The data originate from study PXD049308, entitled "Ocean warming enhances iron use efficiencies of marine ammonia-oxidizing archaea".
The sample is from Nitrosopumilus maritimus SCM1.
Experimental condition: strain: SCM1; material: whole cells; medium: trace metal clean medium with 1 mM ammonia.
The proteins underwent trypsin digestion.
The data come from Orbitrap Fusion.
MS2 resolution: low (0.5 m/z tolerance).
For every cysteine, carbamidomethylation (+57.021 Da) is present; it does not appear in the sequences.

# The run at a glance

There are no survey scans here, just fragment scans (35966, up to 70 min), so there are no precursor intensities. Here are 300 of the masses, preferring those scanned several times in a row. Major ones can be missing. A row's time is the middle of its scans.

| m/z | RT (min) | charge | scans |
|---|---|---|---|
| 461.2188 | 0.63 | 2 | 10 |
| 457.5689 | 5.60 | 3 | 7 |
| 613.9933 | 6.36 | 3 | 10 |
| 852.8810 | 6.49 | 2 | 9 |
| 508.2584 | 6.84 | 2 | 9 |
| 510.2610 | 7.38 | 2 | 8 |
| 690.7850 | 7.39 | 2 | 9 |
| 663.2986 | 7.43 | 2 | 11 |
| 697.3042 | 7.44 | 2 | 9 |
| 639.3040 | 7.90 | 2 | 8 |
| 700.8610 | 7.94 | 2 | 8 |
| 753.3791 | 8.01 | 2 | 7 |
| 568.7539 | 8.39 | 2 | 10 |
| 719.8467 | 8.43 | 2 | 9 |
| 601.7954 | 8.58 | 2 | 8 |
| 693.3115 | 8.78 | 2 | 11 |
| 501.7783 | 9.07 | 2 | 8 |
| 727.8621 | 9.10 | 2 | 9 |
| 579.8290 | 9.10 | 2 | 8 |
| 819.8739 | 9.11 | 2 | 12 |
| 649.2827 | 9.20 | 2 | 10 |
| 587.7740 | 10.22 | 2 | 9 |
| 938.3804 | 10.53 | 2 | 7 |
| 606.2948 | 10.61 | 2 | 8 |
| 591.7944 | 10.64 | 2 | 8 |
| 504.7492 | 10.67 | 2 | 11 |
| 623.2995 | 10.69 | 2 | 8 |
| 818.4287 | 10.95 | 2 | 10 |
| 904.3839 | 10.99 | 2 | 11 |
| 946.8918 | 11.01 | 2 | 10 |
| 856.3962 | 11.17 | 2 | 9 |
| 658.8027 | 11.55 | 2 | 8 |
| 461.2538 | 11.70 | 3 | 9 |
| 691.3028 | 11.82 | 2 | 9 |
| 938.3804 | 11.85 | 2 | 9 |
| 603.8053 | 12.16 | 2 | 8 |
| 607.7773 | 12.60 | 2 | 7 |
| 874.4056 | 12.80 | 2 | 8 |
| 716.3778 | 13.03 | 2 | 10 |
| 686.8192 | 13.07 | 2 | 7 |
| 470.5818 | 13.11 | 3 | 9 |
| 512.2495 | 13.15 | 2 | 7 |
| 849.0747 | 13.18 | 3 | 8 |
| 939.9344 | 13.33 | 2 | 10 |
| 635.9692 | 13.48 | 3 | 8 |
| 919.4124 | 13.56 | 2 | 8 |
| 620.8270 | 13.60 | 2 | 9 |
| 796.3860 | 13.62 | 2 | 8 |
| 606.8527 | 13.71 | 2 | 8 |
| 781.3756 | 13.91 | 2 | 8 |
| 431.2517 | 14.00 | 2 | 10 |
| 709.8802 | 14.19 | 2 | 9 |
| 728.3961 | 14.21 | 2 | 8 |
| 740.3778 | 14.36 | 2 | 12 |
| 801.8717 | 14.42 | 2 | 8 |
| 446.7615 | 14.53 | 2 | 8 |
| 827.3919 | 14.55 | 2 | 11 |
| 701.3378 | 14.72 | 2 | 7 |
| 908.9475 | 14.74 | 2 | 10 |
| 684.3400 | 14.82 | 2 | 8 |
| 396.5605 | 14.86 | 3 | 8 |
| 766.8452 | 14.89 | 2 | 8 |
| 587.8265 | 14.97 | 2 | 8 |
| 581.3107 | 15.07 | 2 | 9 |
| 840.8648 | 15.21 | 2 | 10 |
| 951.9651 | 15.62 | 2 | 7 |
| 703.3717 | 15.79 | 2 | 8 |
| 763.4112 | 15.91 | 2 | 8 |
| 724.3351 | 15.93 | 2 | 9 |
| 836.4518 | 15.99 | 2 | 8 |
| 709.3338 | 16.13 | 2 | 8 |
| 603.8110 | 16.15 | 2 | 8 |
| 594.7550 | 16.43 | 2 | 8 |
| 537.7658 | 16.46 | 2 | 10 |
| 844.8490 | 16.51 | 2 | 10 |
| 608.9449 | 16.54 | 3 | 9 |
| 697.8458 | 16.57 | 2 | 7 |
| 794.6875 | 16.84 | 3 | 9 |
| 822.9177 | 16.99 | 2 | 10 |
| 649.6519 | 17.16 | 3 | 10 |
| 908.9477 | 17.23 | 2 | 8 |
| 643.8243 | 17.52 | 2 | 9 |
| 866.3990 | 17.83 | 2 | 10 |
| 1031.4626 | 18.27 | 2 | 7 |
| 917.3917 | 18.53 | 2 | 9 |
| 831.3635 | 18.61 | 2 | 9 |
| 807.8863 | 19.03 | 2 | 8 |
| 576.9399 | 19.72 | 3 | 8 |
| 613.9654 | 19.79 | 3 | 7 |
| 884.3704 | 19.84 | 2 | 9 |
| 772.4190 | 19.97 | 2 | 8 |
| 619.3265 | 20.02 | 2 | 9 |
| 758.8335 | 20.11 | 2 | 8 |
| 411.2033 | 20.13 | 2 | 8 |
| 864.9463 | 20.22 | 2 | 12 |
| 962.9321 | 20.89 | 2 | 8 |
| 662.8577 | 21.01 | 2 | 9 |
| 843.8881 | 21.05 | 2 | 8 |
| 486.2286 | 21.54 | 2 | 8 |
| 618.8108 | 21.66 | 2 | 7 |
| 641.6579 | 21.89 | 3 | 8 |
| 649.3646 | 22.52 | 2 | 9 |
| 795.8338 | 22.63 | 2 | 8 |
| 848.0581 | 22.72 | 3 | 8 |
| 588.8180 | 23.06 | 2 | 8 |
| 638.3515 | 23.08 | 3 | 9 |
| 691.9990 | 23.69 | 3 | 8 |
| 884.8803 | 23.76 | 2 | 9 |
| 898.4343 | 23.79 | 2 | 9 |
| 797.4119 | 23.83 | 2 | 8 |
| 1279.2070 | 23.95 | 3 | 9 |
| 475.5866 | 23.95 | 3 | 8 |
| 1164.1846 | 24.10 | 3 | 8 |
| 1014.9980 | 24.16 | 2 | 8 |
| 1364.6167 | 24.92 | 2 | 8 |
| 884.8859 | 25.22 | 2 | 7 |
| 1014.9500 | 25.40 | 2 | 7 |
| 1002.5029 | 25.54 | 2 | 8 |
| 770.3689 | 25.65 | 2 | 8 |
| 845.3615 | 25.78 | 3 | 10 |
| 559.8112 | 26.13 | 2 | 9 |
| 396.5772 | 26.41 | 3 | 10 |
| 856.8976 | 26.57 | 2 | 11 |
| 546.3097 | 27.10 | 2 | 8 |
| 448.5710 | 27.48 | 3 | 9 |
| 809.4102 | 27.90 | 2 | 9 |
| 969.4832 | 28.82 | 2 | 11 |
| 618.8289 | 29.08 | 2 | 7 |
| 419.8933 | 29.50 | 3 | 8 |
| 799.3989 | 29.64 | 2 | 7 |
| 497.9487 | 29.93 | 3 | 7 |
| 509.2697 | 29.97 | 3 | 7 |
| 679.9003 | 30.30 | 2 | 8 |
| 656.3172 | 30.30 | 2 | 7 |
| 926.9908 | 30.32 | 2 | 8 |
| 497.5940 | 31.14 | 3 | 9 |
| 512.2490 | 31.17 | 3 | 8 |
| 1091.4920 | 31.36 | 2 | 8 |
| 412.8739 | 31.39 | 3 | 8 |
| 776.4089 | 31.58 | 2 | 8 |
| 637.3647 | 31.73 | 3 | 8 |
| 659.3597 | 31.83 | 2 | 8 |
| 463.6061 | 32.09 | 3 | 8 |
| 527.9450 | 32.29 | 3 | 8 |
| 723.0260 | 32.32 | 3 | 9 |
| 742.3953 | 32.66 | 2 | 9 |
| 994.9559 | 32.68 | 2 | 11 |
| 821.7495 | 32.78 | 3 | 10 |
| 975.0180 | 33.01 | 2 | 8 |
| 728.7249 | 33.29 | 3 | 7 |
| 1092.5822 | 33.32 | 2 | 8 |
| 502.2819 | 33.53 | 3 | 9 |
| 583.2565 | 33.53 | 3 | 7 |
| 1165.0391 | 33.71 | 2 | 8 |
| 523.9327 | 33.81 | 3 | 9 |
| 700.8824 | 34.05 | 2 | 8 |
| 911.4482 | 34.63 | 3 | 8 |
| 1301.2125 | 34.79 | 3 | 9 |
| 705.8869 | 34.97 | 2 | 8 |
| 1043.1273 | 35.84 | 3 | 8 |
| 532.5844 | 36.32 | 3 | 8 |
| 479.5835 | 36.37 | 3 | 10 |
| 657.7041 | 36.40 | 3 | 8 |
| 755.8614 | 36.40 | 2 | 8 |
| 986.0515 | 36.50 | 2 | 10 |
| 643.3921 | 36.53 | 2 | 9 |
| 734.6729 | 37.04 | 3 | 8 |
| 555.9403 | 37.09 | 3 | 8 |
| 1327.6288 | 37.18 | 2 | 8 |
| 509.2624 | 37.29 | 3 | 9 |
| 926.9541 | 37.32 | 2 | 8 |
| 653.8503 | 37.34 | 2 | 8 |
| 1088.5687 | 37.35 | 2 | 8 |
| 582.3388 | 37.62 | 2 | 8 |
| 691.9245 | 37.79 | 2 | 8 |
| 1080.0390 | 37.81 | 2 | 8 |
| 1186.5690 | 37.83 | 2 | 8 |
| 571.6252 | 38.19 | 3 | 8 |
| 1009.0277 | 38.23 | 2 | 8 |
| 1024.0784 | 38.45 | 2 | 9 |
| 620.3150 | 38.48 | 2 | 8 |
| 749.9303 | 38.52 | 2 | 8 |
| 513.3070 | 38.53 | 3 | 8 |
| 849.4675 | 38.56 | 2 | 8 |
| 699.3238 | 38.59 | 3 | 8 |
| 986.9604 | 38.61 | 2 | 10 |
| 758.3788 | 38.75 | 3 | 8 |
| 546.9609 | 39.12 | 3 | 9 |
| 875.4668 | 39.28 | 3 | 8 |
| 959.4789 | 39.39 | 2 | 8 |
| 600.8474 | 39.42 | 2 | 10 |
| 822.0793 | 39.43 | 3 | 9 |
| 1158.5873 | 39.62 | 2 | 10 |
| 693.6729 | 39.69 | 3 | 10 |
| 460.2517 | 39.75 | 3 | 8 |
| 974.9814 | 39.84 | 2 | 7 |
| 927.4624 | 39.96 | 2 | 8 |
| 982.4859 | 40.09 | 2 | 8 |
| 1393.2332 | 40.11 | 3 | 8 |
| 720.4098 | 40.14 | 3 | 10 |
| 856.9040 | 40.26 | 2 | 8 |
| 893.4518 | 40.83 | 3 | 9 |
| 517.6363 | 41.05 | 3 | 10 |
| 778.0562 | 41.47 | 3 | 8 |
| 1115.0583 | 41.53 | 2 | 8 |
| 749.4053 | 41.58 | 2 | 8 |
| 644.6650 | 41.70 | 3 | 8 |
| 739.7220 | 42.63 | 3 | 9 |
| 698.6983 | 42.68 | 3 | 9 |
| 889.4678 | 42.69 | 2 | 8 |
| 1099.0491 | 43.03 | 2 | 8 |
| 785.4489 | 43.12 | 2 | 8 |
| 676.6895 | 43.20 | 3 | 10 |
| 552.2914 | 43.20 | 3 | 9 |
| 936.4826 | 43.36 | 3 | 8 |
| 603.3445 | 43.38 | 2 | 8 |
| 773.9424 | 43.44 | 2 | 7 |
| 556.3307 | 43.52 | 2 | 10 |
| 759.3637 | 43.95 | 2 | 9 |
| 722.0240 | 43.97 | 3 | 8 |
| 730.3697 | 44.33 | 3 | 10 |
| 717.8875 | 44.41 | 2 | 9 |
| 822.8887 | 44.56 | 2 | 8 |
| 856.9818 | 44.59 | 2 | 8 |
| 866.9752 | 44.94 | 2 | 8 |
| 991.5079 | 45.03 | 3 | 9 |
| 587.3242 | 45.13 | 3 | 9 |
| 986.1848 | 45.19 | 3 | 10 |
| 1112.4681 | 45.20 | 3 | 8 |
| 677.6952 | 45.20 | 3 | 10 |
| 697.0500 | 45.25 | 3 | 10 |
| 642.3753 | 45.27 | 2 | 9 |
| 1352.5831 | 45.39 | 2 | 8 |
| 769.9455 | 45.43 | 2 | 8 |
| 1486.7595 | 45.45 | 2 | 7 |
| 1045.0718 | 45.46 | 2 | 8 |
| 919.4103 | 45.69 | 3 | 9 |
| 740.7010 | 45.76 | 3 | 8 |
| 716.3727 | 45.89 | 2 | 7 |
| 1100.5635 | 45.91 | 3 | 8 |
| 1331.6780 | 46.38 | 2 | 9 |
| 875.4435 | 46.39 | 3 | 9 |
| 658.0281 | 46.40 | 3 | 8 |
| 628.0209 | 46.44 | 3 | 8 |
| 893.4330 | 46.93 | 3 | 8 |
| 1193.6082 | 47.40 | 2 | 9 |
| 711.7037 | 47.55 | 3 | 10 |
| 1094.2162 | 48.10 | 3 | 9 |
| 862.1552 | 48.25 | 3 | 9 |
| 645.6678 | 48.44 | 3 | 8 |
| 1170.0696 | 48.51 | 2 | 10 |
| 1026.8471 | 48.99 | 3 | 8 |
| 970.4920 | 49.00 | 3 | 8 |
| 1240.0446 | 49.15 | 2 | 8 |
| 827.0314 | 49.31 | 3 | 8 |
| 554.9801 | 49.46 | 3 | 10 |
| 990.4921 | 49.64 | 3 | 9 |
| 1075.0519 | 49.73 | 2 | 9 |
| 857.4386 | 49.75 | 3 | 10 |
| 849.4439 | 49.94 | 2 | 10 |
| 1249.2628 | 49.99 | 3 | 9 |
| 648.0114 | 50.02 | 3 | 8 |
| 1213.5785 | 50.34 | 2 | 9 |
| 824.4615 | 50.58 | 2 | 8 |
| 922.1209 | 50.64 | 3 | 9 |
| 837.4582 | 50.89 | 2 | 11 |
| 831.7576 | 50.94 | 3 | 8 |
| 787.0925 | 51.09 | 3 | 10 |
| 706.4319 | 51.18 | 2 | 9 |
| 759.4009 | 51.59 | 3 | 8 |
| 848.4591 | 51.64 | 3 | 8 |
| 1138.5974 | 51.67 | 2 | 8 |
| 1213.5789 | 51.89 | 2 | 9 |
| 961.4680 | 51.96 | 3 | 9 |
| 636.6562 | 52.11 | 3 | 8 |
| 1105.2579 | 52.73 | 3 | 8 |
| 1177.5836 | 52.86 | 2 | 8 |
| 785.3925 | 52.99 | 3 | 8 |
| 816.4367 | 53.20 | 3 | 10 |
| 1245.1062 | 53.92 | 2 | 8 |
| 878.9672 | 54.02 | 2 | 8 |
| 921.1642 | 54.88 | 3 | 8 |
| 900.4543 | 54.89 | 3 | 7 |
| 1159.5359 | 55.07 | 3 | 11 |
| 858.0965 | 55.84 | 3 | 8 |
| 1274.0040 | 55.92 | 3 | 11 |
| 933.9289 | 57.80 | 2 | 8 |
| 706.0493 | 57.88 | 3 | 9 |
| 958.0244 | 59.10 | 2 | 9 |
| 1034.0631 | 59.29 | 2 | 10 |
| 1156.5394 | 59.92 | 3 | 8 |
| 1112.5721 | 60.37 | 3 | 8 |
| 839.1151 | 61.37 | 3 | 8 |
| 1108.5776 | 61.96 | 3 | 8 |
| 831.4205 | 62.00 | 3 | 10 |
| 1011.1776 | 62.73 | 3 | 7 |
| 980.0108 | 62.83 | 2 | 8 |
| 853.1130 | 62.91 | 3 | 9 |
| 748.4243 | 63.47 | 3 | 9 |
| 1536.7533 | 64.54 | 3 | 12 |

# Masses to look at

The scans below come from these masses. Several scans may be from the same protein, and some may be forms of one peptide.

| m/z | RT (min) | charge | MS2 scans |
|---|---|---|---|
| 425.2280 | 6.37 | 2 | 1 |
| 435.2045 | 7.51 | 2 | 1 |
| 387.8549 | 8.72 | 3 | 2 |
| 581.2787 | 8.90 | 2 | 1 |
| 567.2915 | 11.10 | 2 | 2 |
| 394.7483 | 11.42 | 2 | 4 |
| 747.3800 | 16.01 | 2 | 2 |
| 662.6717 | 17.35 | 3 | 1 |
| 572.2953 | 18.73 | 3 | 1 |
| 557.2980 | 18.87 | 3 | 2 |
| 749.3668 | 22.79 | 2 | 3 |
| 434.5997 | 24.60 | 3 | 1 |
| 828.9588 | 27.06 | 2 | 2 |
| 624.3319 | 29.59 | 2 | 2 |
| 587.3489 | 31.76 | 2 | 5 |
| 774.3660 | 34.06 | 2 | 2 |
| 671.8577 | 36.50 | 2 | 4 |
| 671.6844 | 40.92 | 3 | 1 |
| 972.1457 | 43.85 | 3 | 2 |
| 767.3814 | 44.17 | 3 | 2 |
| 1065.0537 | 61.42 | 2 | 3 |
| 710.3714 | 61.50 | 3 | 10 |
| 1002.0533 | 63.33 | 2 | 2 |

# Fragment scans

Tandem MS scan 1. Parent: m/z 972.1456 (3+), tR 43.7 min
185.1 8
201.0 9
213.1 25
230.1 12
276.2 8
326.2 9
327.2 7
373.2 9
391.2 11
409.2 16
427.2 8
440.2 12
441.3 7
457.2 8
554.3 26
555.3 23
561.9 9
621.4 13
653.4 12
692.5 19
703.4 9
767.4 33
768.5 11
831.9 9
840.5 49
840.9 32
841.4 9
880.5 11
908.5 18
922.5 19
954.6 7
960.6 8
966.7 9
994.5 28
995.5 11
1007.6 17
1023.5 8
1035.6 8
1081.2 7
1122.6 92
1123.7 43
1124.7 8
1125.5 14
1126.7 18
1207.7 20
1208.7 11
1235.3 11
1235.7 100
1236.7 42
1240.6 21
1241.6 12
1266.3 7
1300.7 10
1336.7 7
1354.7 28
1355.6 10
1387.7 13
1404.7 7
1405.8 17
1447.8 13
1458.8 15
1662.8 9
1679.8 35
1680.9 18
Assignment: TVLHGIATDVDIPDINDMNINVYDEK
Confidence: high, 99%
Source protein: Guanylate cyclase domain-containing protein (Nmar_1062, A9A4I0)
Explained peaks: [(201.0, "b2"), (276.2, "y2"), (373.2, "y3-H2O"), (391.2, "y3"), (554.3, "y4"), (561.9, "b11 2+"), (621.4, "b6"), (653.4, "y5"), (692.5, "b7"), (767.4, "y6"), (768.5, "y6 M+1"), (840.5, "y14 2+"), (880.5, "y7"), (908.5, "b9"), (954.6, "y16 2+"), (994.5, "y8"), (995.5, "y8 M+1"), (1007.6, "b10"), (1122.6, "b11"), (1123.7, "b11 M+1"), (1125.5, "y9"), (1207.7, "a12"), (1235.7, "b12"), (1236.7, "b12 M+1"), (1240.6, "y10"), (1241.6, "y10 M+1"), (1336.7, "y11-H2O"), (1354.7, "y11"), (1355.6, "y11 M+1"), (1447.8, "b14"), (1662.8, "y14-NH3"), (1679.8, "y14"), (1680.9, "y14 M+1")]

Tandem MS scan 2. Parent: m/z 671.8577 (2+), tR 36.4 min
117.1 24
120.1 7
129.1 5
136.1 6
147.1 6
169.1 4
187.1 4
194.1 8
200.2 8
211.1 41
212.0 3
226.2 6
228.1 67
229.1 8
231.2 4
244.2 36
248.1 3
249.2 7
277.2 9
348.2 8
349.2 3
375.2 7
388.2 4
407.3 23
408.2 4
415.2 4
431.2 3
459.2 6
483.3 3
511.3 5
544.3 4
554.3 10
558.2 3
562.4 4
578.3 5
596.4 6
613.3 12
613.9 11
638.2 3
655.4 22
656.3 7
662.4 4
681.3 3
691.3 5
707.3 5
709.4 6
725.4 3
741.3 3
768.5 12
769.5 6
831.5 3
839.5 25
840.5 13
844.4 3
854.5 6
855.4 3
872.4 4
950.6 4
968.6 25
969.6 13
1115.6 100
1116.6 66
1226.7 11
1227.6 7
Assignment: VQFEALTFYPK
Confidence: high, 99%
Source protein: DNA-directed RNA polymerase subunit Rpo7 (rpo7, A9A1F2)
Explained peaks: [(120.1, "immonium F"), (129.1, "y1-H2O"), (136.1, "immonium Y"), (147.1, "y1"), (200.2, "a2"), (211.1, "b2-NH3"), (226.2, "y2-H2O"), (228.1, "b2"), (244.2, "y2"), (375.2, "b3"), (407.3, "y3"), (408.2, "y3 M+1"), (554.3, "y4"), (613.3, "y10-H2O 2+"), (655.4, "y5"), (656.3, "y5 M+1"), (768.5, "y6"), (769.5, "y6 M+1"), (839.5, "y7"), (840.5, "y7 M+1"), (950.6, "y8-H2O"), (968.6, "y8"), (969.6, "y8 M+1"), (1115.6, "y9"), (1116.6, "y9 M+1"), (1226.7, "y10-NH3"), (1227.6, "y10-NH3 M+1")]

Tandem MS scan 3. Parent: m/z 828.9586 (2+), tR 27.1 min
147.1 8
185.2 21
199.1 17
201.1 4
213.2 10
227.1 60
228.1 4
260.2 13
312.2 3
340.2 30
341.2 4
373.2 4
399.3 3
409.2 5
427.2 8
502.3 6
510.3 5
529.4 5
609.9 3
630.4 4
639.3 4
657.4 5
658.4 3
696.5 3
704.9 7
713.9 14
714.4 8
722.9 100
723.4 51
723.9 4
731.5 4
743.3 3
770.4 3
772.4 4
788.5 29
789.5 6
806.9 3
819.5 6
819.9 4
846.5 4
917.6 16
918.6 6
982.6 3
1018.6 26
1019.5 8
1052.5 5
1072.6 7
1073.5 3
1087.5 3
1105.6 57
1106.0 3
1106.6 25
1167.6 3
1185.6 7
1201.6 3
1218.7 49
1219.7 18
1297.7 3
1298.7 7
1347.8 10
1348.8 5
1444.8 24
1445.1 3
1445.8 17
Assignment: IVPEISTEGTQEIIK
Confidence: high, 99%
Source protein: Guanylate cyclase domain-containing protein (Nmar_1062, A9A4I0)
Explained peaks: [(147.1, "y1"), (185.2, "a2"), (213.2, "b2"), (260.2, "y2"), (373.2, "y3"), (502.3, "y4"), (609.9, "y11 2+"), (630.4, "y5"), (639.3, "b6"), (713.9, "y13-H2O 2+"), (714.4, "y6-NH3"), (722.9, "y13 2+"), (731.5, "y6"), (772.4, "y14 2+"), (788.5, "y7"), (789.5, "y7 M+1"), (917.6, "y8"), (918.6, "y8 M+1"), (1018.6, "y9"), (1019.5, "y9 M+1"), (1105.6, "y10"), (1201.6, "y11-NH3"), (1218.7, "y11"), (1219.7, "y11 M+1"), (1347.8, "y12"), (1348.8, "y12 M+1"), (1444.8, "y13")]

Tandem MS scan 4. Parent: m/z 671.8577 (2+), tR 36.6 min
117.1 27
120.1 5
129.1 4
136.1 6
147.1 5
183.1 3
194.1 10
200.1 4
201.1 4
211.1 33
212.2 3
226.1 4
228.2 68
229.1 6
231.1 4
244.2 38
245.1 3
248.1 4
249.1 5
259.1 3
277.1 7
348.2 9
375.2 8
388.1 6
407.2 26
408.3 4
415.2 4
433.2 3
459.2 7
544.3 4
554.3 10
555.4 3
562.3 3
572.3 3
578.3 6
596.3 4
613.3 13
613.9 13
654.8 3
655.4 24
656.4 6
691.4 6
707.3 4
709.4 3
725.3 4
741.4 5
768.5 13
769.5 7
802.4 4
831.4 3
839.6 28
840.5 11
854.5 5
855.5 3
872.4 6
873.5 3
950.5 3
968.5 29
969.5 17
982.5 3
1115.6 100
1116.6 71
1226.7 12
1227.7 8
The same precursor as scan 2 and at about the same time. Recurring here: scan 2's y2, y3, y4, y5, y6, y7, y8 and y9.
Assignment: VQFEALTFYPK
Confidence: high, 99%
Source protein: DNA-directed RNA polymerase subunit Rpo7 (rpo7, A9A1F2)
Explained peaks: [(120.1, "immonium F"), (129.1, "y1-H2O"), (136.1, "immonium Y"), (147.1, "y1"), (200.1, "a2"), (211.1, "b2-NH3"), (226.1, "y2-H2O"), (228.2, "b2"), (244.2, "y2"), (375.2, "b3"), (407.2, "y3"), (408.3, "y3 M+1"), (554.3, "y4"), (555.4, "y4 M+1"), (613.3, "y10-H2O 2+"), (655.4, "y5"), (656.4, "y5 M+1"), (768.5, "y6"), (769.5, "y6 M+1"), (839.6, "y7"), (840.5, "y7 M+1"), (950.5, "y8-H2O"), (968.5, "y8"), (969.5, "y8 M+1"), (1115.6, "y9"), (1116.6, "y9 M+1"), (1226.7, "y10-NH3"), (1227.7, "y10-NH3 M+1")]

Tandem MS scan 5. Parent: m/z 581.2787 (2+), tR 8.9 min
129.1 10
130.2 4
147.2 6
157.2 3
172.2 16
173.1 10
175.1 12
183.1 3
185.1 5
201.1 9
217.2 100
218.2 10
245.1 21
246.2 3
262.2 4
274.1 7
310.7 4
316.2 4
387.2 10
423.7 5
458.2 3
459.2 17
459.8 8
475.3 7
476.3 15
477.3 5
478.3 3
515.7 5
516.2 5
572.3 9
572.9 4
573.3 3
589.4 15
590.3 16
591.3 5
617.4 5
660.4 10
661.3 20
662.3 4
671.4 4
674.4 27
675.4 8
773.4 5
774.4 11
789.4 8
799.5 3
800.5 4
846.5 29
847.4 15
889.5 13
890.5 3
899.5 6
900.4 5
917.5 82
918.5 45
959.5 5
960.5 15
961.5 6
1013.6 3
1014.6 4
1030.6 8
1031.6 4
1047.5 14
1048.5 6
Assignment: MIAGDGGTFHR
Confidence: high, 99%
Source protein: DNA-directed RNA polymerase subunit Rpo7 (rpo7, A9A1F2)
Explained peaks: [(157.2, "y1-H2O"), (175.1, "y1"), (217.2, "a2"), (245.1, "b2"), (316.2, "b3"), (423.7, "y8 2+"), (459.2, "y3"), (515.7, "y10 2+"), (572.3, "precursor-H2O 2+"), (617.4, "y5"), (674.4, "y6"), (675.4, "y6 M+1"), (789.4, "y7"), (846.5, "y8"), (847.4, "y8 M+1"), (899.5, "y9-H2O"), (917.5, "y9"), (918.5, "y9 M+1"), (959.5, "a10"), (1013.6, "y10-NH3"), (1030.6, "y10"), (1031.6, "y10 M+1")]

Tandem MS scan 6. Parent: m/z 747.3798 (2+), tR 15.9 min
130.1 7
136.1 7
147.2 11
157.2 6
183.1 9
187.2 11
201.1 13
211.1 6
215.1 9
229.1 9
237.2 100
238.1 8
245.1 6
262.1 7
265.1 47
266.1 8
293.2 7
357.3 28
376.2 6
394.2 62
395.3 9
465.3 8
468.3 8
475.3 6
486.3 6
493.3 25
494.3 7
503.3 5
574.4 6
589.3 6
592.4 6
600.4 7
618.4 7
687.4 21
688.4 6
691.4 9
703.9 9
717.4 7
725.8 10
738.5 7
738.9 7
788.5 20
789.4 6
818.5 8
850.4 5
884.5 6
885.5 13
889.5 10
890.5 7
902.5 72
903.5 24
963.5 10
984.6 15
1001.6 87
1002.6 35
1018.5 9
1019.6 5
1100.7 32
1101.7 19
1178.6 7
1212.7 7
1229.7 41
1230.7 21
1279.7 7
Assignment: TYEVVNTSNEPIK
Confidence: high, 99%
Source protein: Guanylate cyclase domain-containing protein (Nmar_1062, A9A4I0)
Explained peaks: [(130.1, "y1-NH3"), (136.1, "immonium Y"), (147.2, "y1"), (237.2, "a2"), (265.1, "b2"), (357.3, "y3"), (376.2, "b3-H2O"), (394.2, "b3"), (395.3, "b3 M+1"), (465.3, "a4"), (468.3, "y4-H2O"), (475.3, "b4-H2O"), (486.3, "y4"), (493.3, "b4"), (494.3, "b4 M+1"), (574.4, "b5-H2O"), (592.4, "b5"), (600.4, "y5"), (687.4, "y6"), (738.5, "precursor-H2O 2+"), (788.5, "y7"), (884.5, "y8-H2O"), (885.5, "y8-NH3"), (902.5, "y8"), (903.5, "y8 M+1"), (984.6, "y9-NH3"), (1001.6, "y9"), (1002.6, "y9 M+1"), (1100.7, "y10"), (1101.7, "y10 M+1"), (1212.7, "y11-NH3"), (1229.7, "y11"), (1230.7, "y11 M+1")]

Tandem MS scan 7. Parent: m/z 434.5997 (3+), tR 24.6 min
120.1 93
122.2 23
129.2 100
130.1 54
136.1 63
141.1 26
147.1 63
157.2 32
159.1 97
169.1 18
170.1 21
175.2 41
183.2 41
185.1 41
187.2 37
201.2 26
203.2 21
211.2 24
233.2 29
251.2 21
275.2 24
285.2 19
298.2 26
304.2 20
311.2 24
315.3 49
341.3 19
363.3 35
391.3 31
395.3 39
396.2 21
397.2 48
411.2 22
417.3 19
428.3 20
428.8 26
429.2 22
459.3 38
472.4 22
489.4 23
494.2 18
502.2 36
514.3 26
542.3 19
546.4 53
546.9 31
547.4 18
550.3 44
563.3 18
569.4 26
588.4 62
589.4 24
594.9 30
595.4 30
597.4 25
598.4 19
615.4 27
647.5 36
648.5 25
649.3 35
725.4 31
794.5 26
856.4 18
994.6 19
Assignment: IPPSLFGTTLKK
Confidence: high, 99%
Source protein: DNA-directed RNA polymerase subunit Rpo7 (rpo7, A9A1F2)
Explained peaks: [(120.1, "immonium F"), (129.2, "y1-H2O"), (147.1, "y1"), (183.2, "a2"), (211.2, "b2"), (275.2, "y2"), (395.3, "b4"), (397.2, "y11 3+"), (428.8, "precursor-H2O 3+"), (472.4, "y4-NH3"), (489.4, "y4"), (514.3, "b10 2+"), (546.4, "y10 2+"), (569.4, "b11-H2O 2+"), (594.9, "y11 2+"), (647.5, "y6"), (794.5, "y7"), (994.6, "y9")]

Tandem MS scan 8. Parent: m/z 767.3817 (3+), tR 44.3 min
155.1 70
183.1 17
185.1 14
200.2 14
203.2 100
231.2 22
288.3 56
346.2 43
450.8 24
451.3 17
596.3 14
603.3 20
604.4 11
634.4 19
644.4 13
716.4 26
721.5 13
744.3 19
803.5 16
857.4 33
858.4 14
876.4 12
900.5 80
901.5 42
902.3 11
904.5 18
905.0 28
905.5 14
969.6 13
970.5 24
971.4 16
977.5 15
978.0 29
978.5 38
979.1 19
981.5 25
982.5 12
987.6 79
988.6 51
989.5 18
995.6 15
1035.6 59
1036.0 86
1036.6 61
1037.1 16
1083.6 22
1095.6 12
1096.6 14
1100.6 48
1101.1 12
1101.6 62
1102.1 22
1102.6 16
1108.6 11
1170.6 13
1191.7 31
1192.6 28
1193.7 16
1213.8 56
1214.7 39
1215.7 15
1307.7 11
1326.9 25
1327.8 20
Assignment: VMDFGDDGHILLSPSLAEDLR
Confidence: high, 99%
Source protein: Guanylate cyclase domain-containing protein (Nmar_1062, A9A4I0)
Explained peaks: [(203.2, "a2"), (231.2, "b2"), (288.3, "y2"), (346.2, "b3"), (450.8, "y8 2+"), (603.3, "y5"), (716.4, "y6"), (803.5, "y7"), (900.5, "y8"), (901.5, "y8 M+1"), (905.0, "y17 2+"), (978.0, "y18 2+"), (987.6, "y9"), (988.6, "y9 M+1"), (1035.6, "y19 2+"), (1083.6, "y10-NH3"), (1100.6, "y10"), (1101.1, "y20 2+"), (1213.8, "y11"), (1214.7, "y11 M+1"), (1326.9, "y12"), (1327.8, "y12 M+1")]

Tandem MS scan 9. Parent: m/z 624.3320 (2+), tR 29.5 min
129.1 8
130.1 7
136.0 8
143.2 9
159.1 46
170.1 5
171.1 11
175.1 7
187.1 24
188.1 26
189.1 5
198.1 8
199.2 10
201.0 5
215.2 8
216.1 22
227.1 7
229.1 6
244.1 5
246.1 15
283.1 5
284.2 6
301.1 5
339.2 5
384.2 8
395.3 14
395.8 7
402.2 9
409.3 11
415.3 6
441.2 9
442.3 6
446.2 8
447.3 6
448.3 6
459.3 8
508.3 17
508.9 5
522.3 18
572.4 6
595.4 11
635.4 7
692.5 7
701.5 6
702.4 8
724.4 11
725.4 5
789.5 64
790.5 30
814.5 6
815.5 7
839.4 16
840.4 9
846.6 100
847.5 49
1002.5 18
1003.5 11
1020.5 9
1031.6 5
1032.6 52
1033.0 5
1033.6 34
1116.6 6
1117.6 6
Assignment: NTWGPGIIYAR
Confidence: high, 99%
Source protein: Guanylate cyclase domain-containing protein (Nmar_1062, A9A4I0)
Explained peaks: [(136.0, "immonium Y"), (159.1, "immonium W"), (175.1, "y1"), (188.1, "a2"), (198.1, "b2-H2O"), (199.2, "b2-NH3"), (216.1, "b2"), (229.1, "y2-NH3"), (246.1, "y2"), (384.2, "b3-H2O"), (395.3, "y7 2+"), (402.2, "b3"), (409.3, "y3"), (441.2, "b4-H2O"), (459.3, "b4"), (522.3, "y4"), (595.4, "b6-H2O"), (635.4, "y5"), (692.5, "y6"), (789.5, "y7"), (790.5, "y7 M+1"), (839.4, "b8"), (840.4, "b8 M+1"), (846.6, "y8"), (847.5, "y8 M+1"), (1002.5, "b9"), (1003.5, "b9 M+1"), (1032.6, "y9"), (1116.6, "y10-NH3")]

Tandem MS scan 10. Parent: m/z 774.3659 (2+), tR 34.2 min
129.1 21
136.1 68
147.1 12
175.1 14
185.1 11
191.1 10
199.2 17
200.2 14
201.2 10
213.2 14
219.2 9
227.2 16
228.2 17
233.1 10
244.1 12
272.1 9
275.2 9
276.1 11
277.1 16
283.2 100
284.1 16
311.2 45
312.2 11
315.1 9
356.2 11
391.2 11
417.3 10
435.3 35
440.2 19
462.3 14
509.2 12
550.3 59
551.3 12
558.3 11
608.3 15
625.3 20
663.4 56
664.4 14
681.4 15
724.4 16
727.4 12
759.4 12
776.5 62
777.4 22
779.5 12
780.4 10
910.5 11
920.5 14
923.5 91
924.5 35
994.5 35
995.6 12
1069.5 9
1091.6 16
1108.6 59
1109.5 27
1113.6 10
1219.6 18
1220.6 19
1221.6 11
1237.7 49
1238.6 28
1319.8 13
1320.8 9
Assignment: YFENAFLIDCQK
Confidence: high, 99%
Source protein: Guanylate cyclase domain-containing protein (Nmar_1062, A9A4I0)
Explained peaks: [(129.1, "y1-H2O"), (147.1, "y1"), (275.2, "y2"), (283.2, "a2"), (311.2, "b2"), (417.3, "y3-H2O"), (435.3, "y3"), (440.2, "b3"), (462.3, "y7 2+"), (550.3, "y4"), (551.3, "y4 M+1"), (608.3, "b5-NH3"), (625.3, "b5"), (663.4, "y5"), (664.4, "y5 M+1"), (759.4, "y6-NH3"), (776.5, "y6"), (777.4, "y6 M+1"), (923.5, "y7"), (924.5, "y7 M+1"), (994.5, "y8"), (995.6, "y8 M+1"), (1091.6, "y9-NH3"), (1108.6, "y9"), (1109.5, "y9 M+1"), (1113.6, "b9"), (1219.6, "y10-H2O"), (1220.6, "y10-NH3"), (1221.6, "y10-NH3 M+1"), (1237.7, "y10"), (1238.6, "y10 M+1")]

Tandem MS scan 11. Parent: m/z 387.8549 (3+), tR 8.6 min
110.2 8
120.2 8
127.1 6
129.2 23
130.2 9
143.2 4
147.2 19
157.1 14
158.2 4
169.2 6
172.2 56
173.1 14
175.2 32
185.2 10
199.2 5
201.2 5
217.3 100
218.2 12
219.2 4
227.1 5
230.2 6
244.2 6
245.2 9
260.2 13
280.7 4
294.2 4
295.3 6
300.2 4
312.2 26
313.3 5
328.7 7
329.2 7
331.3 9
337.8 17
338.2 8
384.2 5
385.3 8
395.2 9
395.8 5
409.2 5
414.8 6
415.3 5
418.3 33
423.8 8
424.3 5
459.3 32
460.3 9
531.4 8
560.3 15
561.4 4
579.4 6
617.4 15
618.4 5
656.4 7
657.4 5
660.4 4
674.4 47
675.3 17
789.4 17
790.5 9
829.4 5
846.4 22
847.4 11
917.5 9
The same neutral mass as scan 5, at another charge and at about the same time. The peaks in common include that scan's y1, y3, y5, y6, y7, y8, y8 2+ and y9.
Assignment: MIAGDGGTFHR
Confidence: high, 99%
Source protein: DNA-directed RNA polymerase subunit Rpo7 (rpo7, A9A1F2)
Explained peaks: [(110.2, "immonium H"), (120.2, "immonium F"), (175.2, "y1"), (217.3, "a2"), (227.1, "b2-H2O"), (230.2, "y3 2+"), (245.2, "b2"), (280.7, "y4 2+"), (294.2, "y2-H2O"), (295.3, "y2-NH3"), (312.2, "y2"), (337.8, "y6 2+"), (395.2, "y7 2+"), (414.8, "y8-H2O 2+"), (423.8, "y8 2+"), (459.3, "y3"), (460.3, "y3 M+1"), (560.3, "y4"), (561.4, "y4 M+1"), (617.4, "y5"), (618.4, "y5 M+1"), (656.4, "y6-H2O"), (674.4, "y6"), (675.3, "y6 M+1"), (789.4, "y7"), (790.5, "y7 M+1"), (829.4, "y8-NH3"), (846.4, "y8"), (847.4, "y8 M+1"), (917.5, "y9")]

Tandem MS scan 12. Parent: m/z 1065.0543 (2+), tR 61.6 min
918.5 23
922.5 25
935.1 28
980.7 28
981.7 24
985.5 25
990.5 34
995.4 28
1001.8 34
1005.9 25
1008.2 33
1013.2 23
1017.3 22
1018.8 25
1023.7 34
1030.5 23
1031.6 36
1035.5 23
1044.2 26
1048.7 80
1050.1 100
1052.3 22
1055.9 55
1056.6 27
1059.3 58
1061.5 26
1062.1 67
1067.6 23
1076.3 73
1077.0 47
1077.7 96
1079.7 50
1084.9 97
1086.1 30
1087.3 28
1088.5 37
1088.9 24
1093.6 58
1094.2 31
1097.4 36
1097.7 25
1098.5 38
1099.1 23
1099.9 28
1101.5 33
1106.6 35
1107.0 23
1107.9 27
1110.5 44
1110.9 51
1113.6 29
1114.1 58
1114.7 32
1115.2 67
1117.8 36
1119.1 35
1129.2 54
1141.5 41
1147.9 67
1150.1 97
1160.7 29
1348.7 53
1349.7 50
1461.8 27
Assignment: IGPTDALLHLSQVMDDYLK
Confidence: fairly high, 90%
Source protein: DNA-directed RNA polymerase subunit Rpo7 (rpo7, A9A1F2)
Explained peaks: [(918.5, "b9"), (1031.6, "b10"), (1055.9, "precursor-H2O 2+"), (1098.5, "y9"), (1348.7, "y11"), (1349.7, "y11 M+1"), (1461.8, "y12")]

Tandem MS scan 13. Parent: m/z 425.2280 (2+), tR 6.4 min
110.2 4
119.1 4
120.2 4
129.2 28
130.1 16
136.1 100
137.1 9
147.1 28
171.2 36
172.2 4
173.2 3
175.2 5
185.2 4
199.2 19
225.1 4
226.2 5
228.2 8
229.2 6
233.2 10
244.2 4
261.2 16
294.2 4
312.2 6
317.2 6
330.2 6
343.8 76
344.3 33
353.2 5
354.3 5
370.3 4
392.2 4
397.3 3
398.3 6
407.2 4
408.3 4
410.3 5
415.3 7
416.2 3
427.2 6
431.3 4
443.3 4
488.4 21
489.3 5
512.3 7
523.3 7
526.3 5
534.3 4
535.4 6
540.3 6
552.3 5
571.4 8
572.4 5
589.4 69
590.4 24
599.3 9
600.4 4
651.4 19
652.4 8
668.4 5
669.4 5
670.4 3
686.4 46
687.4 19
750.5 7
Assignment: YPTGNGIK
Confidence: high, 99%
Source protein: Guanylate cyclase domain-containing protein (Nmar_1062, A9A4I0)
Explained peaks: [(129.2, "y1-H2O"), (147.1, "y1"), (233.2, "a2"), (261.2, "b2"), (317.2, "y3"), (343.8, "y7 2+"), (431.3, "y4"), (488.4, "y5"), (489.3, "y5 M+1"), (571.4, "y6-H2O"), (589.4, "y6"), (668.4, "y7-H2O"), (686.4, "y7"), (687.4, "y7 M+1")]

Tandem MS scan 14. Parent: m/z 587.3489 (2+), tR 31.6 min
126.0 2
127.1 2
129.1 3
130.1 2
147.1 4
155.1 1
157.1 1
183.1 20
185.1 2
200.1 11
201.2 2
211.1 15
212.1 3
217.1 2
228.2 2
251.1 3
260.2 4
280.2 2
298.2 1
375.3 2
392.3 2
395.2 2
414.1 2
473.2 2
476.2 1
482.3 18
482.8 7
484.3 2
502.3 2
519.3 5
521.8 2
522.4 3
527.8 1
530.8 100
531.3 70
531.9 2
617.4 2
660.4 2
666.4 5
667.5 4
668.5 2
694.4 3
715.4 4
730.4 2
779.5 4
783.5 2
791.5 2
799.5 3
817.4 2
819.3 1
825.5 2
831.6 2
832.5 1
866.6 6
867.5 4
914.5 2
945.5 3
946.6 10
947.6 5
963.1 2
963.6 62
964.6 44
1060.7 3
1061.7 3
Compared with scan 7, this peptide measures about 128.09 Da lighter. The peaks in common include that scan's b2 and y1. Shifted by that mass, divided by the ion's charge: scan 7's y6 to 519.3 (y5 here), y7 to 666.4 (y6 here), y9 to 866.6 (y8 here), y10 2+ to 482.3 (y9 2+ here), y11 2+ to 530.8 (y10 2+ here).
Assignment: IPPSLFGTTLK
Confidence: high, 99%
Source protein: DNA-directed RNA polymerase subunit Rpo7 (rpo7, A9A1F2)
Explained peaks: [(129.1, "y1-H2O"), (147.1, "y1"), (183.1, "a2"), (211.1, "b2"), (260.2, "y2"), (482.3, "y9 2+"), (519.3, "y5"), (530.8, "y10 2+"), (666.4, "y6"), (694.4, "b7-H2O"), (779.5, "y7"), (866.6, "y8"), (867.5, "y8 M+1"), (914.5, "b9"), (945.5, "y9-H2O"), (946.6, "y9-NH3"), (947.6, "y9-NH3 M+1"), (963.6, "y9"), (964.6, "y9 M+1"), (1060.7, "y10"), (1061.7, "y10 M+1")]

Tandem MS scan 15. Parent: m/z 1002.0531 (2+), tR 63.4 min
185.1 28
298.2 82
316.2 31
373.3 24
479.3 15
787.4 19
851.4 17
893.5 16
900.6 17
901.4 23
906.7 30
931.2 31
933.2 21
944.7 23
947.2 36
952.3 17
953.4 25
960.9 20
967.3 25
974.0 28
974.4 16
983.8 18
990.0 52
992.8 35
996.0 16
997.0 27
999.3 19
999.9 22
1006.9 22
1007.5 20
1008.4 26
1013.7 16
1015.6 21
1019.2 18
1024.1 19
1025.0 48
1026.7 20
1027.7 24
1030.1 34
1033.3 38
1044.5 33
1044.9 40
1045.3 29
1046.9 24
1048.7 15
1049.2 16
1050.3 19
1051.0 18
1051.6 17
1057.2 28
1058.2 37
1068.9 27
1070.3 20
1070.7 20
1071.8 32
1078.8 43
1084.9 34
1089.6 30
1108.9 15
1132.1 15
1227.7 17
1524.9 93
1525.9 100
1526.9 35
Assignment: TTLYPSIDLVLSVIDPEK
Confidence: fairly high, 90%
Source protein: Guanylate cyclase domain-containing protein (Nmar_1062, A9A4I0)
Explained peaks: [(185.1, "b2-H2O"), (298.2, "b3-H2O"), (316.2, "b3"), (373.3, "y3"), (479.3, "b4"), (787.4, "y7"), (900.6, "y8"), (992.8, "precursor-H2O 2+"), (999.3, "y9"), (1227.7, "y11"), (1524.9, "y14"), (1525.9, "y14 M+1")]

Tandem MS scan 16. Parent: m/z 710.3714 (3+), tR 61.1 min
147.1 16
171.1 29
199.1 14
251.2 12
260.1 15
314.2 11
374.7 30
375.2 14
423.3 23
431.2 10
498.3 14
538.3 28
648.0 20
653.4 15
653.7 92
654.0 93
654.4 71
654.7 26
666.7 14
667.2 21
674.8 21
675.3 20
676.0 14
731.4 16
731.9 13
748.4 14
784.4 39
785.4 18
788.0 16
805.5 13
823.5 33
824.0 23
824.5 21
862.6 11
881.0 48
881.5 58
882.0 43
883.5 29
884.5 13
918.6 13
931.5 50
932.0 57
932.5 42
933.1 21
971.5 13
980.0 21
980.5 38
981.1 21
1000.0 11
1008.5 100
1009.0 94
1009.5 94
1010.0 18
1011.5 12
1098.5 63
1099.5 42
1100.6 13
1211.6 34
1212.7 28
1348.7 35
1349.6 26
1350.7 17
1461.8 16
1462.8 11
Same neutral mass as scan 12, in a different charge state and at about the same time. Recurring here: scan 12's b9, y9, y11 and y12.
Assignment: IGPTDALLHLSQVMDDYLK
Confidence: high, 99%
Source protein: DNA-directed RNA polymerase subunit Rpo7 (rpo7, A9A1F2)
Explained peaks: [(147.1, "y1"), (171.1, "b2"), (260.1, "y2"), (423.3, "y3"), (538.3, "y4"), (653.4, "y5"), (654.0, "y17 3+"), (674.8, "y11 2+"), (731.4, "y12 2+"), (784.4, "y6"), (785.4, "y6 M+1"), (823.5, "y14 2+"), (881.0, "y15 2+"), (883.5, "y7"), (884.5, "y7 M+1"), (918.6, "b9"), (931.5, "y16 2+"), (980.0, "y17 2+"), (1008.5, "y18 2+"), (1011.5, "y8"), (1098.5, "y9"), (1099.5, "y9 M+1"), (1211.6, "y10"), (1212.7, "y10 M+1"), (1348.7, "y11"), (1349.6, "y11 M+1"), (1461.8, "y12"), (1462.8, "y12 M+1")]

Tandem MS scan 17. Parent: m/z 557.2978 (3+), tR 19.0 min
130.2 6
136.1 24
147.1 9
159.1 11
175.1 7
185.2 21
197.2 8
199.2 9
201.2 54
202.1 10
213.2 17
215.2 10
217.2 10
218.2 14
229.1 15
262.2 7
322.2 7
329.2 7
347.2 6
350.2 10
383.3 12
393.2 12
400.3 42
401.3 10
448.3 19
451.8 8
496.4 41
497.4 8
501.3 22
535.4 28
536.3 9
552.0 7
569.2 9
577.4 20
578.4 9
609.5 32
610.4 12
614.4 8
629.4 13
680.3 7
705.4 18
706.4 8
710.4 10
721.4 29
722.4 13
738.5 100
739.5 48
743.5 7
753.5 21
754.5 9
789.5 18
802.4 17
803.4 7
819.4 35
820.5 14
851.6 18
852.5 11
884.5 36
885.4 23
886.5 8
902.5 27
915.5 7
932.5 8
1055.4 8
Assignment: RPELLEINQETEAK
Confidence: high, 99%
Source protein: Guanylate cyclase domain-containing protein (Nmar_1062, A9A4I0)
Explained peaks: [(130.2, "y1-NH3"), (147.1, "y1"), (201.2, "y2-NH3"), (218.2, "y2"), (329.2, "y3-H2O"), (347.2, "y3"), (383.3, "b3"), (448.3, "y4"), (496.4, "b4"), (497.4, "b4 M+1"), (577.4, "y5"), (578.4, "y5 M+1"), (609.5, "b5"), (610.4, "b5 M+1"), (705.4, "y6"), (706.4, "y6 M+1"), (710.4, "a6"), (738.5, "b6"), (739.5, "b6 M+1"), (753.5, "b13-H2O 2+"), (802.4, "y7-NH3"), (803.4, "y7-NH3 M+1"), (819.4, "y7"), (820.5, "y7 M+1"), (851.6, "b7"), (852.5, "b7 M+1"), (915.5, "y8-NH3"), (932.5, "y8")]

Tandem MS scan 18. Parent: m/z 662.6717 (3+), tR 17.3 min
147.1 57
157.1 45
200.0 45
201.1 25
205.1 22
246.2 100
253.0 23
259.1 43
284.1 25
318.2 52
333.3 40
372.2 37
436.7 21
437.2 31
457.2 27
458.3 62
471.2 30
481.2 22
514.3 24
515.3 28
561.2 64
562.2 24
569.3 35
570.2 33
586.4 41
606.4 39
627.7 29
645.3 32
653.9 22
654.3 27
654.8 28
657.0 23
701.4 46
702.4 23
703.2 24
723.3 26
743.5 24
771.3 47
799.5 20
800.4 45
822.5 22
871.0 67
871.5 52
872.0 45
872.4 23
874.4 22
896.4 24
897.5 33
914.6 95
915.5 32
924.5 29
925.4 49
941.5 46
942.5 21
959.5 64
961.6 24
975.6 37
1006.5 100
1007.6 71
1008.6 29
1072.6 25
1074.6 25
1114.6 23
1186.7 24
Assignment: DRECPITSINVDKPDVK
Confidence: high, 99%
Source protein: Guanylate cyclase domain-containing protein (Nmar_1062, A9A4I0)
Explained peaks: [(147.1, "y1"), (246.2, "y2"), (372.2, "y10 3+"), (436.7, "b7 2+"), (458.3, "y4"), (471.2, "b8-H2O 2+"), (514.3, "y9 2+"), (561.2, "b4"), (562.2, "b4 M+1"), (586.4, "y5"), (657.0, "precursor-H2O 3+"), (701.4, "y6"), (702.4, "y6 M+1"), (771.3, "b6"), (800.4, "y7"), (871.0, "b15 2+"), (914.6, "y8"), (915.5, "y8 M+1"), (959.5, "b8"), (1072.6, "b9"), (1114.6, "y10"), (1186.7, "b10")]

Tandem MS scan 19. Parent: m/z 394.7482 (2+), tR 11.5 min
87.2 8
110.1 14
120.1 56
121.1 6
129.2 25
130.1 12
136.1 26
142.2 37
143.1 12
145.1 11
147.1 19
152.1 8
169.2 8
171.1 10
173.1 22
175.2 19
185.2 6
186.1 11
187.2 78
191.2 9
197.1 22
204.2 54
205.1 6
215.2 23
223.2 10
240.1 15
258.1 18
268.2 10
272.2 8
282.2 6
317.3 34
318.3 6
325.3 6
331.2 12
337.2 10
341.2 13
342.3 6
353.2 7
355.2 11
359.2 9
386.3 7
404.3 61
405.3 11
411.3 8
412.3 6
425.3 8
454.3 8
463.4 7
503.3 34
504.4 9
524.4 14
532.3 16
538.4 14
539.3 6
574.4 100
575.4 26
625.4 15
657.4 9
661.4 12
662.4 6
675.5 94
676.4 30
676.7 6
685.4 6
Assignment: ITAVSLGK
Confidence: high, 99%
Source protein: DNA-directed RNA polymerase subunit Rpo7 (rpo7, A9A1F2)
Explained peaks: [(129.2, "y1-H2O"), (147.1, "y1"), (186.1, "y2-H2O"), (187.2, "a2"), (197.1, "b2-H2O"), (204.2, "y2"), (215.2, "b2"), (258.1, "a3"), (268.2, "b3-H2O"), (317.3, "y3"), (404.3, "y4"), (405.3, "y4 M+1"), (454.3, "b5-H2O"), (503.3, "y5"), (504.4, "y5 M+1"), (574.4, "y6"), (575.4, "y6 M+1"), (657.4, "y7-H2O"), (675.5, "y7"), (676.4, "y7 M+1")]

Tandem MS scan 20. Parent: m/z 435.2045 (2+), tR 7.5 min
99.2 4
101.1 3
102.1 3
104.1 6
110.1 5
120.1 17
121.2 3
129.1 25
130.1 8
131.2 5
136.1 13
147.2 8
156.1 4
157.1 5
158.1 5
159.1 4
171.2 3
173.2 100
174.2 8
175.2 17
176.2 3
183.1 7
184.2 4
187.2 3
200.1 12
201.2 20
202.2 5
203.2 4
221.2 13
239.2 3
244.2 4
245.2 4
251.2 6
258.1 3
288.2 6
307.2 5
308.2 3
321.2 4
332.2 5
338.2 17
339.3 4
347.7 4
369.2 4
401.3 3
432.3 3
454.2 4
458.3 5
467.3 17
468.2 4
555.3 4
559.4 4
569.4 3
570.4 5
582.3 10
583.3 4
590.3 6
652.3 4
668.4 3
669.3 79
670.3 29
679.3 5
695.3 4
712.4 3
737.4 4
Assignment: SLSDEYR
Confidence: high, 99%
Source protein: Guanylate cyclase domain-containing protein (Nmar_1062, A9A4I0)
Explained peaks: [(136.1, "immonium Y"), (157.1, "y1-H2O"), (173.2, "a2"), (175.2, "y1"), (183.1, "b2-H2O"), (201.2, "b2"), (288.2, "b3"), (321.2, "y2-NH3"), (338.2, "y2"), (467.3, "y3"), (468.2, "y3 M+1"), (582.3, "y4"), (583.3, "y4 M+1"), (652.3, "y5-NH3"), (669.3, "y5"), (670.3, "y5 M+1"), (695.3, "b6")]

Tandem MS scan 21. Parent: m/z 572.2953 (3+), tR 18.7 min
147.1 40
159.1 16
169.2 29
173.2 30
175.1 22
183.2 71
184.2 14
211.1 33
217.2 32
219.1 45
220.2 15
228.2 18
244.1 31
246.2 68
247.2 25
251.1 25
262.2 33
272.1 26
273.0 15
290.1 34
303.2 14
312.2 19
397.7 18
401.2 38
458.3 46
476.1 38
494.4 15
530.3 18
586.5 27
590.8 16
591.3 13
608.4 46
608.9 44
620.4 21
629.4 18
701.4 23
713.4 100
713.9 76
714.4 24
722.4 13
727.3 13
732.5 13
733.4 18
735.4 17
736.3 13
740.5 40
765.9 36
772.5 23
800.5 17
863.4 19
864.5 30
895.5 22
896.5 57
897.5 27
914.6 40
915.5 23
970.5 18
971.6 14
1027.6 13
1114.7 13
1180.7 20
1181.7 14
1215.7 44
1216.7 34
Compared with scan 18, the neutral mass is about 271.13 Da lighter. Shared peaks include scan 18's y1, y2, y4, y5, y6, y7, y8 and y10. Shifted by that mass, divided by the ion's charge: that scan's b4 to 290.1 (b2 here), b15 2+ to 735.4 (b13 2+ here).
Assignment: ECPITSINVDKPDVK
Confidence: high, 99%
Source protein: Guanylate cyclase domain-containing protein (Nmar_1062, A9A4I0)
Explained peaks: [(147.1, "y1"), (228.2, "y2-H2O"), (246.2, "y2"), (262.2, "a2"), (272.1, "b2-H2O"), (290.1, "b2"), (401.2, "b7 2+ or y7 2+"), (458.3, "y4"), (476.1, "y13 3+"), (586.5, "y5"), (608.4, "y11 2+"), (620.4, "b11-H2O 2+"), (629.4, "b11 2+"), (701.4, "y6"), (713.4, "y13 2+"), (735.4, "b13 2+"), (800.5, "y7"), (914.6, "y8"), (1027.6, "y9"), (1114.7, "y10"), (1215.7, "y11"), (1216.7, "y11 M+1")]

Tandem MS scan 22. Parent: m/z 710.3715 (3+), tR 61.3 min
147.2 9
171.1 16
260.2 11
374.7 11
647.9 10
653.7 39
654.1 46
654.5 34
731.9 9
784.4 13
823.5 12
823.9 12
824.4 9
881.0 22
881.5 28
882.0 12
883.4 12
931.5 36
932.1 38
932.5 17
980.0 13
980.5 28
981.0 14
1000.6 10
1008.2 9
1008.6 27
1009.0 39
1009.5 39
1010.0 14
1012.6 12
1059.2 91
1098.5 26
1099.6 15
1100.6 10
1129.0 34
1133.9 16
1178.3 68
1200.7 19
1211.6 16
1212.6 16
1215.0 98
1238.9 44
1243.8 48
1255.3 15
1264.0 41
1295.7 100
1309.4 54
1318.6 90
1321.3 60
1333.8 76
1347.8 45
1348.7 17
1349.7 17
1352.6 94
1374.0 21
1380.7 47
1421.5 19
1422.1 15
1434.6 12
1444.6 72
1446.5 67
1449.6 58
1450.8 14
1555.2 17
The same precursor as scan 16 and at about the same time. Shared peaks include that scan's y9, y10, y14 2+, y15 2+, y16 2+, y17 2+, y17 3+ and y18 2+.
Assignment: IGPTDALLHLSQVMDDYLK
Confidence: fairly high, 90%
Source protein: DNA-directed RNA polymerase subunit Rpo7 (rpo7, A9A1F2)
Explained peaks: [(147.2, "y1"), (171.1, "b2"), (260.2, "y2"), (654.1, "y17 3+"), (784.4, "y6"), (823.5, "y14 2+"), (881.0, "y15 2+"), (883.4, "y7"), (931.5, "y16 2+"), (980.5, "y17 2+"), (1008.6, "y18 2+"), (1098.5, "y9"), (1099.6, "y9 M+1"), (1211.6, "y10")]

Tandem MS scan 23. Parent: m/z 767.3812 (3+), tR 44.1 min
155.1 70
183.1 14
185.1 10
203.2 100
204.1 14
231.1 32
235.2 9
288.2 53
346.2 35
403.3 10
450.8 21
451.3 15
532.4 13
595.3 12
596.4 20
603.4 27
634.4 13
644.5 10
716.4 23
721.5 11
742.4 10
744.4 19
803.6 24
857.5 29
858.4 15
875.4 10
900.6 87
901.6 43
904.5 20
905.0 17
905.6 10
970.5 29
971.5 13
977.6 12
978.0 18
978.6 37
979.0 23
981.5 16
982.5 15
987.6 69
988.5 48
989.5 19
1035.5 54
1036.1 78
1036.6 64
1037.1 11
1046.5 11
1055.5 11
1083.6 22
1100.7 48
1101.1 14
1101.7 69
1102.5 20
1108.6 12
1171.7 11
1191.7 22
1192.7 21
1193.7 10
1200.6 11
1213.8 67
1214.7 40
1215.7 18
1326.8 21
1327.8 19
Same precursor as scan 8 and at about the same time. Recurring here: scan 8's y9, y10, y11, y12, y17 2+, y18 2+, y19 2+ and y20 2+.
Assignment: VMDFGDDGHILLSPSLAEDLR
Confidence: high, 99%
Source protein: Guanylate cyclase domain-containing protein (Nmar_1062, A9A4I0)
Explained peaks: [(203.2, "a2"), (231.1, "b2"), (288.2, "y2"), (346.2, "b3"), (403.3, "y3"), (450.8, "y8 2+"), (532.4, "y4"), (603.4, "y5"), (716.4, "y6"), (803.6, "y7"), (900.6, "y8"), (901.6, "y8 M+1"), (904.5, "y17 2+"), (978.0, "y18 2+"), (987.6, "y9"), (988.5, "y9 M+1"), (1035.5, "y19 2+"), (1100.7, "y10"), (1101.1, "y20 2+"), (1200.6, "b11"), (1213.8, "y11"), (1214.7, "y11 M+1"), (1326.8, "y12"), (1327.8, "y12 M+1")]

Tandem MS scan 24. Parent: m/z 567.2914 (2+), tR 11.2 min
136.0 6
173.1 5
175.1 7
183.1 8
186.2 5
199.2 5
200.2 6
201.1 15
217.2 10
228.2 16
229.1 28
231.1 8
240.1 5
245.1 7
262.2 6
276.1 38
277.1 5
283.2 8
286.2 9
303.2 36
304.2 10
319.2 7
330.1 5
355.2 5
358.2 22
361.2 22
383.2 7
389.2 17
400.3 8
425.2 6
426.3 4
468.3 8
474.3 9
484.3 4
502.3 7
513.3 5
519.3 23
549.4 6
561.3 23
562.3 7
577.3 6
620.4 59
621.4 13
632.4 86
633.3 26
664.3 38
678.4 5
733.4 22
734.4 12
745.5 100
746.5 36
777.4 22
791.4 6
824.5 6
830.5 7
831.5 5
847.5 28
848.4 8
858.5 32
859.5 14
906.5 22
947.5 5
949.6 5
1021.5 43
Assignment: SGMILANQSGR
Confidence: high, 99%
Source protein: DNA-directed RNA polymerase subunit Rpo7 (rpo7, A9A1F2)
Explained peaks: [(175.1, "y1"), (276.1, "b3"), (319.2, "y3"), (361.2, "a4"), (389.2, "b4"), (474.3, "a5"), (484.3, "b5-H2O"), (502.3, "b5"), (561.3, "y5"), (562.3, "y5 M+1"), (632.4, "y6"), (633.3, "y6 M+1"), (745.5, "y7"), (746.5, "y7 M+1"), (858.5, "y8"), (859.5, "y8 M+1")]

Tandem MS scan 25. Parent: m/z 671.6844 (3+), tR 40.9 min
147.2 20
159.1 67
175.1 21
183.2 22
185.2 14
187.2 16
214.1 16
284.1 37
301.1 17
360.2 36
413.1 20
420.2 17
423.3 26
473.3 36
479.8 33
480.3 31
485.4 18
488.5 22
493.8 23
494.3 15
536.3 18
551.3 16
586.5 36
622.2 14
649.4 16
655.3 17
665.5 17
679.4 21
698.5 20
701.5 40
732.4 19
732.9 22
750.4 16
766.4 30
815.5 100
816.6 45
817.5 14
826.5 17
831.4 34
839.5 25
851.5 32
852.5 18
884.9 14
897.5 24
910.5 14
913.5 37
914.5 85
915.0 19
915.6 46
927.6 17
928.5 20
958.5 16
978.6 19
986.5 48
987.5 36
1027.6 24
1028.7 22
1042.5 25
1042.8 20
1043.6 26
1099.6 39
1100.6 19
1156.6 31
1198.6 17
Assignment: IGLHSGNCFLVNDLLGQR
Confidence: high, 99%
Source protein: Guanylate cyclase domain-containing protein (Nmar_1062, A9A4I0)
Explained peaks: [(175.1, "y1"), (284.1, "b3"), (360.2, "y3"), (420.2, "b8 2+"), (473.3, "y4"), (493.8, "b9 2+"), (586.5, "y5"), (679.4, "b7"), (701.5, "y6"), (815.5, "y7"), (816.6, "y7 M+1"), (839.5, "b8"), (897.5, "y8-NH3"), (914.5, "y8"), (986.5, "b9"), (987.5, "b9 M+1"), (1027.6, "y9"), (1099.6, "b10"), (1100.6, "b10 M+1"), (1198.6, "b11")]

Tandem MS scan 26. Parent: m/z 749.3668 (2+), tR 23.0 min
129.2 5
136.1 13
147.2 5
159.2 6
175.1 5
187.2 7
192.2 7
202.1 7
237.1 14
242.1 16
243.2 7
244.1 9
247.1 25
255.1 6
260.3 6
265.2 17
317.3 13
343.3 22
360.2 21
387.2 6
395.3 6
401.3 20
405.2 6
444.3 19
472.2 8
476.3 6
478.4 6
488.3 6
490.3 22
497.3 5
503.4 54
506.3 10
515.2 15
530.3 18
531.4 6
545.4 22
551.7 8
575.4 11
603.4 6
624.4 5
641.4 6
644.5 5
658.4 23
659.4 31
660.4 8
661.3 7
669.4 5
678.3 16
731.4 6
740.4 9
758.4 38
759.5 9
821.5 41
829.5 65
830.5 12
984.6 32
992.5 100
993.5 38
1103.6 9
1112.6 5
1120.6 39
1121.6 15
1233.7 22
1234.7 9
Assignment: YTLQYAVEEPER
Confidence: high, 99%
Source protein: Guanylate cyclase domain-containing protein (Nmar_1062, A9A4I0)
Explained peaks: [(175.1, "y1"), (237.1, "a2"), (247.1, "b2-H2O"), (265.2, "b2"), (360.2, "b3-H2O"), (401.3, "y3"), (478.4, "a4"), (488.3, "b4-H2O"), (506.3, "b4"), (530.3, "y4"), (531.4, "y4 M+1"), (659.4, "y5"), (660.4, "y5 M+1"), (669.4, "b5"), (758.4, "y6"), (759.5, "y6 M+1"), (821.5, "b7-H2O"), (829.5, "y7"), (830.5, "y7 M+1"), (992.5, "y8"), (993.5, "y8 M+1"), (1103.6, "y9-NH3"), (1120.6, "y9"), (1121.6, "y9 M+1"), (1233.7, "y10"), (1234.7, "y10 M+1")]

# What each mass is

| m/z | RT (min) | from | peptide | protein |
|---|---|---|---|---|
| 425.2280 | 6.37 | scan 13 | YPTGNGIK | Guanylate cyclase domain-containing protein (A9A4I0) |
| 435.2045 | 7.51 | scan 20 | SLSDEYR | Guanylate cyclase domain-containing protein (A9A4I0) |
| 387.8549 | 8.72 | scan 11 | MIAGDGGTFHR | rpo7 |
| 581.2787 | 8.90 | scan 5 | MIAGDGGTFHR | rpo7 |
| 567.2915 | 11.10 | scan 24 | SGMILANQSGR | rpo7 |
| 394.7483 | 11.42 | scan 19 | ITAVSLGK | rpo7 |
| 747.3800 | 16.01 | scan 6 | TYEVVNTSNEPIK | Guanylate cyclase domain-containing protein (A9A4I0) |
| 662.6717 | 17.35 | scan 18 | DRECPITSINVDKPDVK | Guanylate cyclase domain-containing protein (A9A4I0) |
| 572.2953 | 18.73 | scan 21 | ECPITSINVDKPDVK | Guanylate cyclase domain-containing protein (A9A4I0) |
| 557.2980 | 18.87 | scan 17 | RPELLEINQETEAK | Guanylate cyclase domain-containing protein (A9A4I0) |
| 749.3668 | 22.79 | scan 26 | YTLQYAVEEPER | Guanylate cyclase domain-containing protein (A9A4I0) |
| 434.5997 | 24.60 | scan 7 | IPPSLFGTTLKK | rpo7 |
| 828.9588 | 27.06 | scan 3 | IVPEISTEGTQEIIK | Guanylate cyclase domain-containing protein (A9A4I0) |
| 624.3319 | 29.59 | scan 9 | NTWGPGIIYAR | Guanylate cyclase domain-containing protein (A9A4I0) |
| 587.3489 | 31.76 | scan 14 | IPPSLFGTTLK | rpo7 |
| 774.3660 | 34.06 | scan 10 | YFENAFLIDCQK | Guanylate cyclase domain-containing protein (A9A4I0) |
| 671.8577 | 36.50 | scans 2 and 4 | VQFEALTFYPK | rpo7 |
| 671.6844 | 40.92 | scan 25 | IGLHSGNCFLVNDLLGQR | Guanylate cyclase domain-containing protein (A9A4I0) |
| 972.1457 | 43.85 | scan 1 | TVLHGIATDVDIPDINDMNINVYDEK | Guanylate cyclase domain-containing protein (A9A4I0) |
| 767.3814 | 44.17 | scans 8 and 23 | VMDFGDDGHILLSPSLAEDLR | Guanylate cyclase domain-containing protein (A9A4I0) |
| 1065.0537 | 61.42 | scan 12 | IGPTDALLHLSQVMDDYLK | rpo7 |
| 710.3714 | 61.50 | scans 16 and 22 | IGPTDALLHLSQVMDDYLK | rpo7 |
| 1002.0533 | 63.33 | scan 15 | TTLYPSIDLVLSVIDPEK | Guanylate cyclase domain-containing protein (A9A4I0) |

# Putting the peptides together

- Scans 1, 3, 6, 8, 9, 10, 13, 15, 17, 18, 20, 21, 23, 25 and 26: 14 peptides of Guanylate cyclase domain-containing protein (Nmar_1062, A9A4I0). These scans cover residues 112-140, 142-169, 222-239, 247-302, 321-344, 351-372 and 377-391 of its 407 residues.
- Scans 2, 4, 5, 7, 11, 12, 14, 16, 19, 22 and 24: 7 peptides of DNA-directed RNA polymerase subunit Rpo7 (rpo7, A9A1F2). These scans cover residues 13-24, 59-80, 101-119, 124-134 and 146-153 of its 198 residues.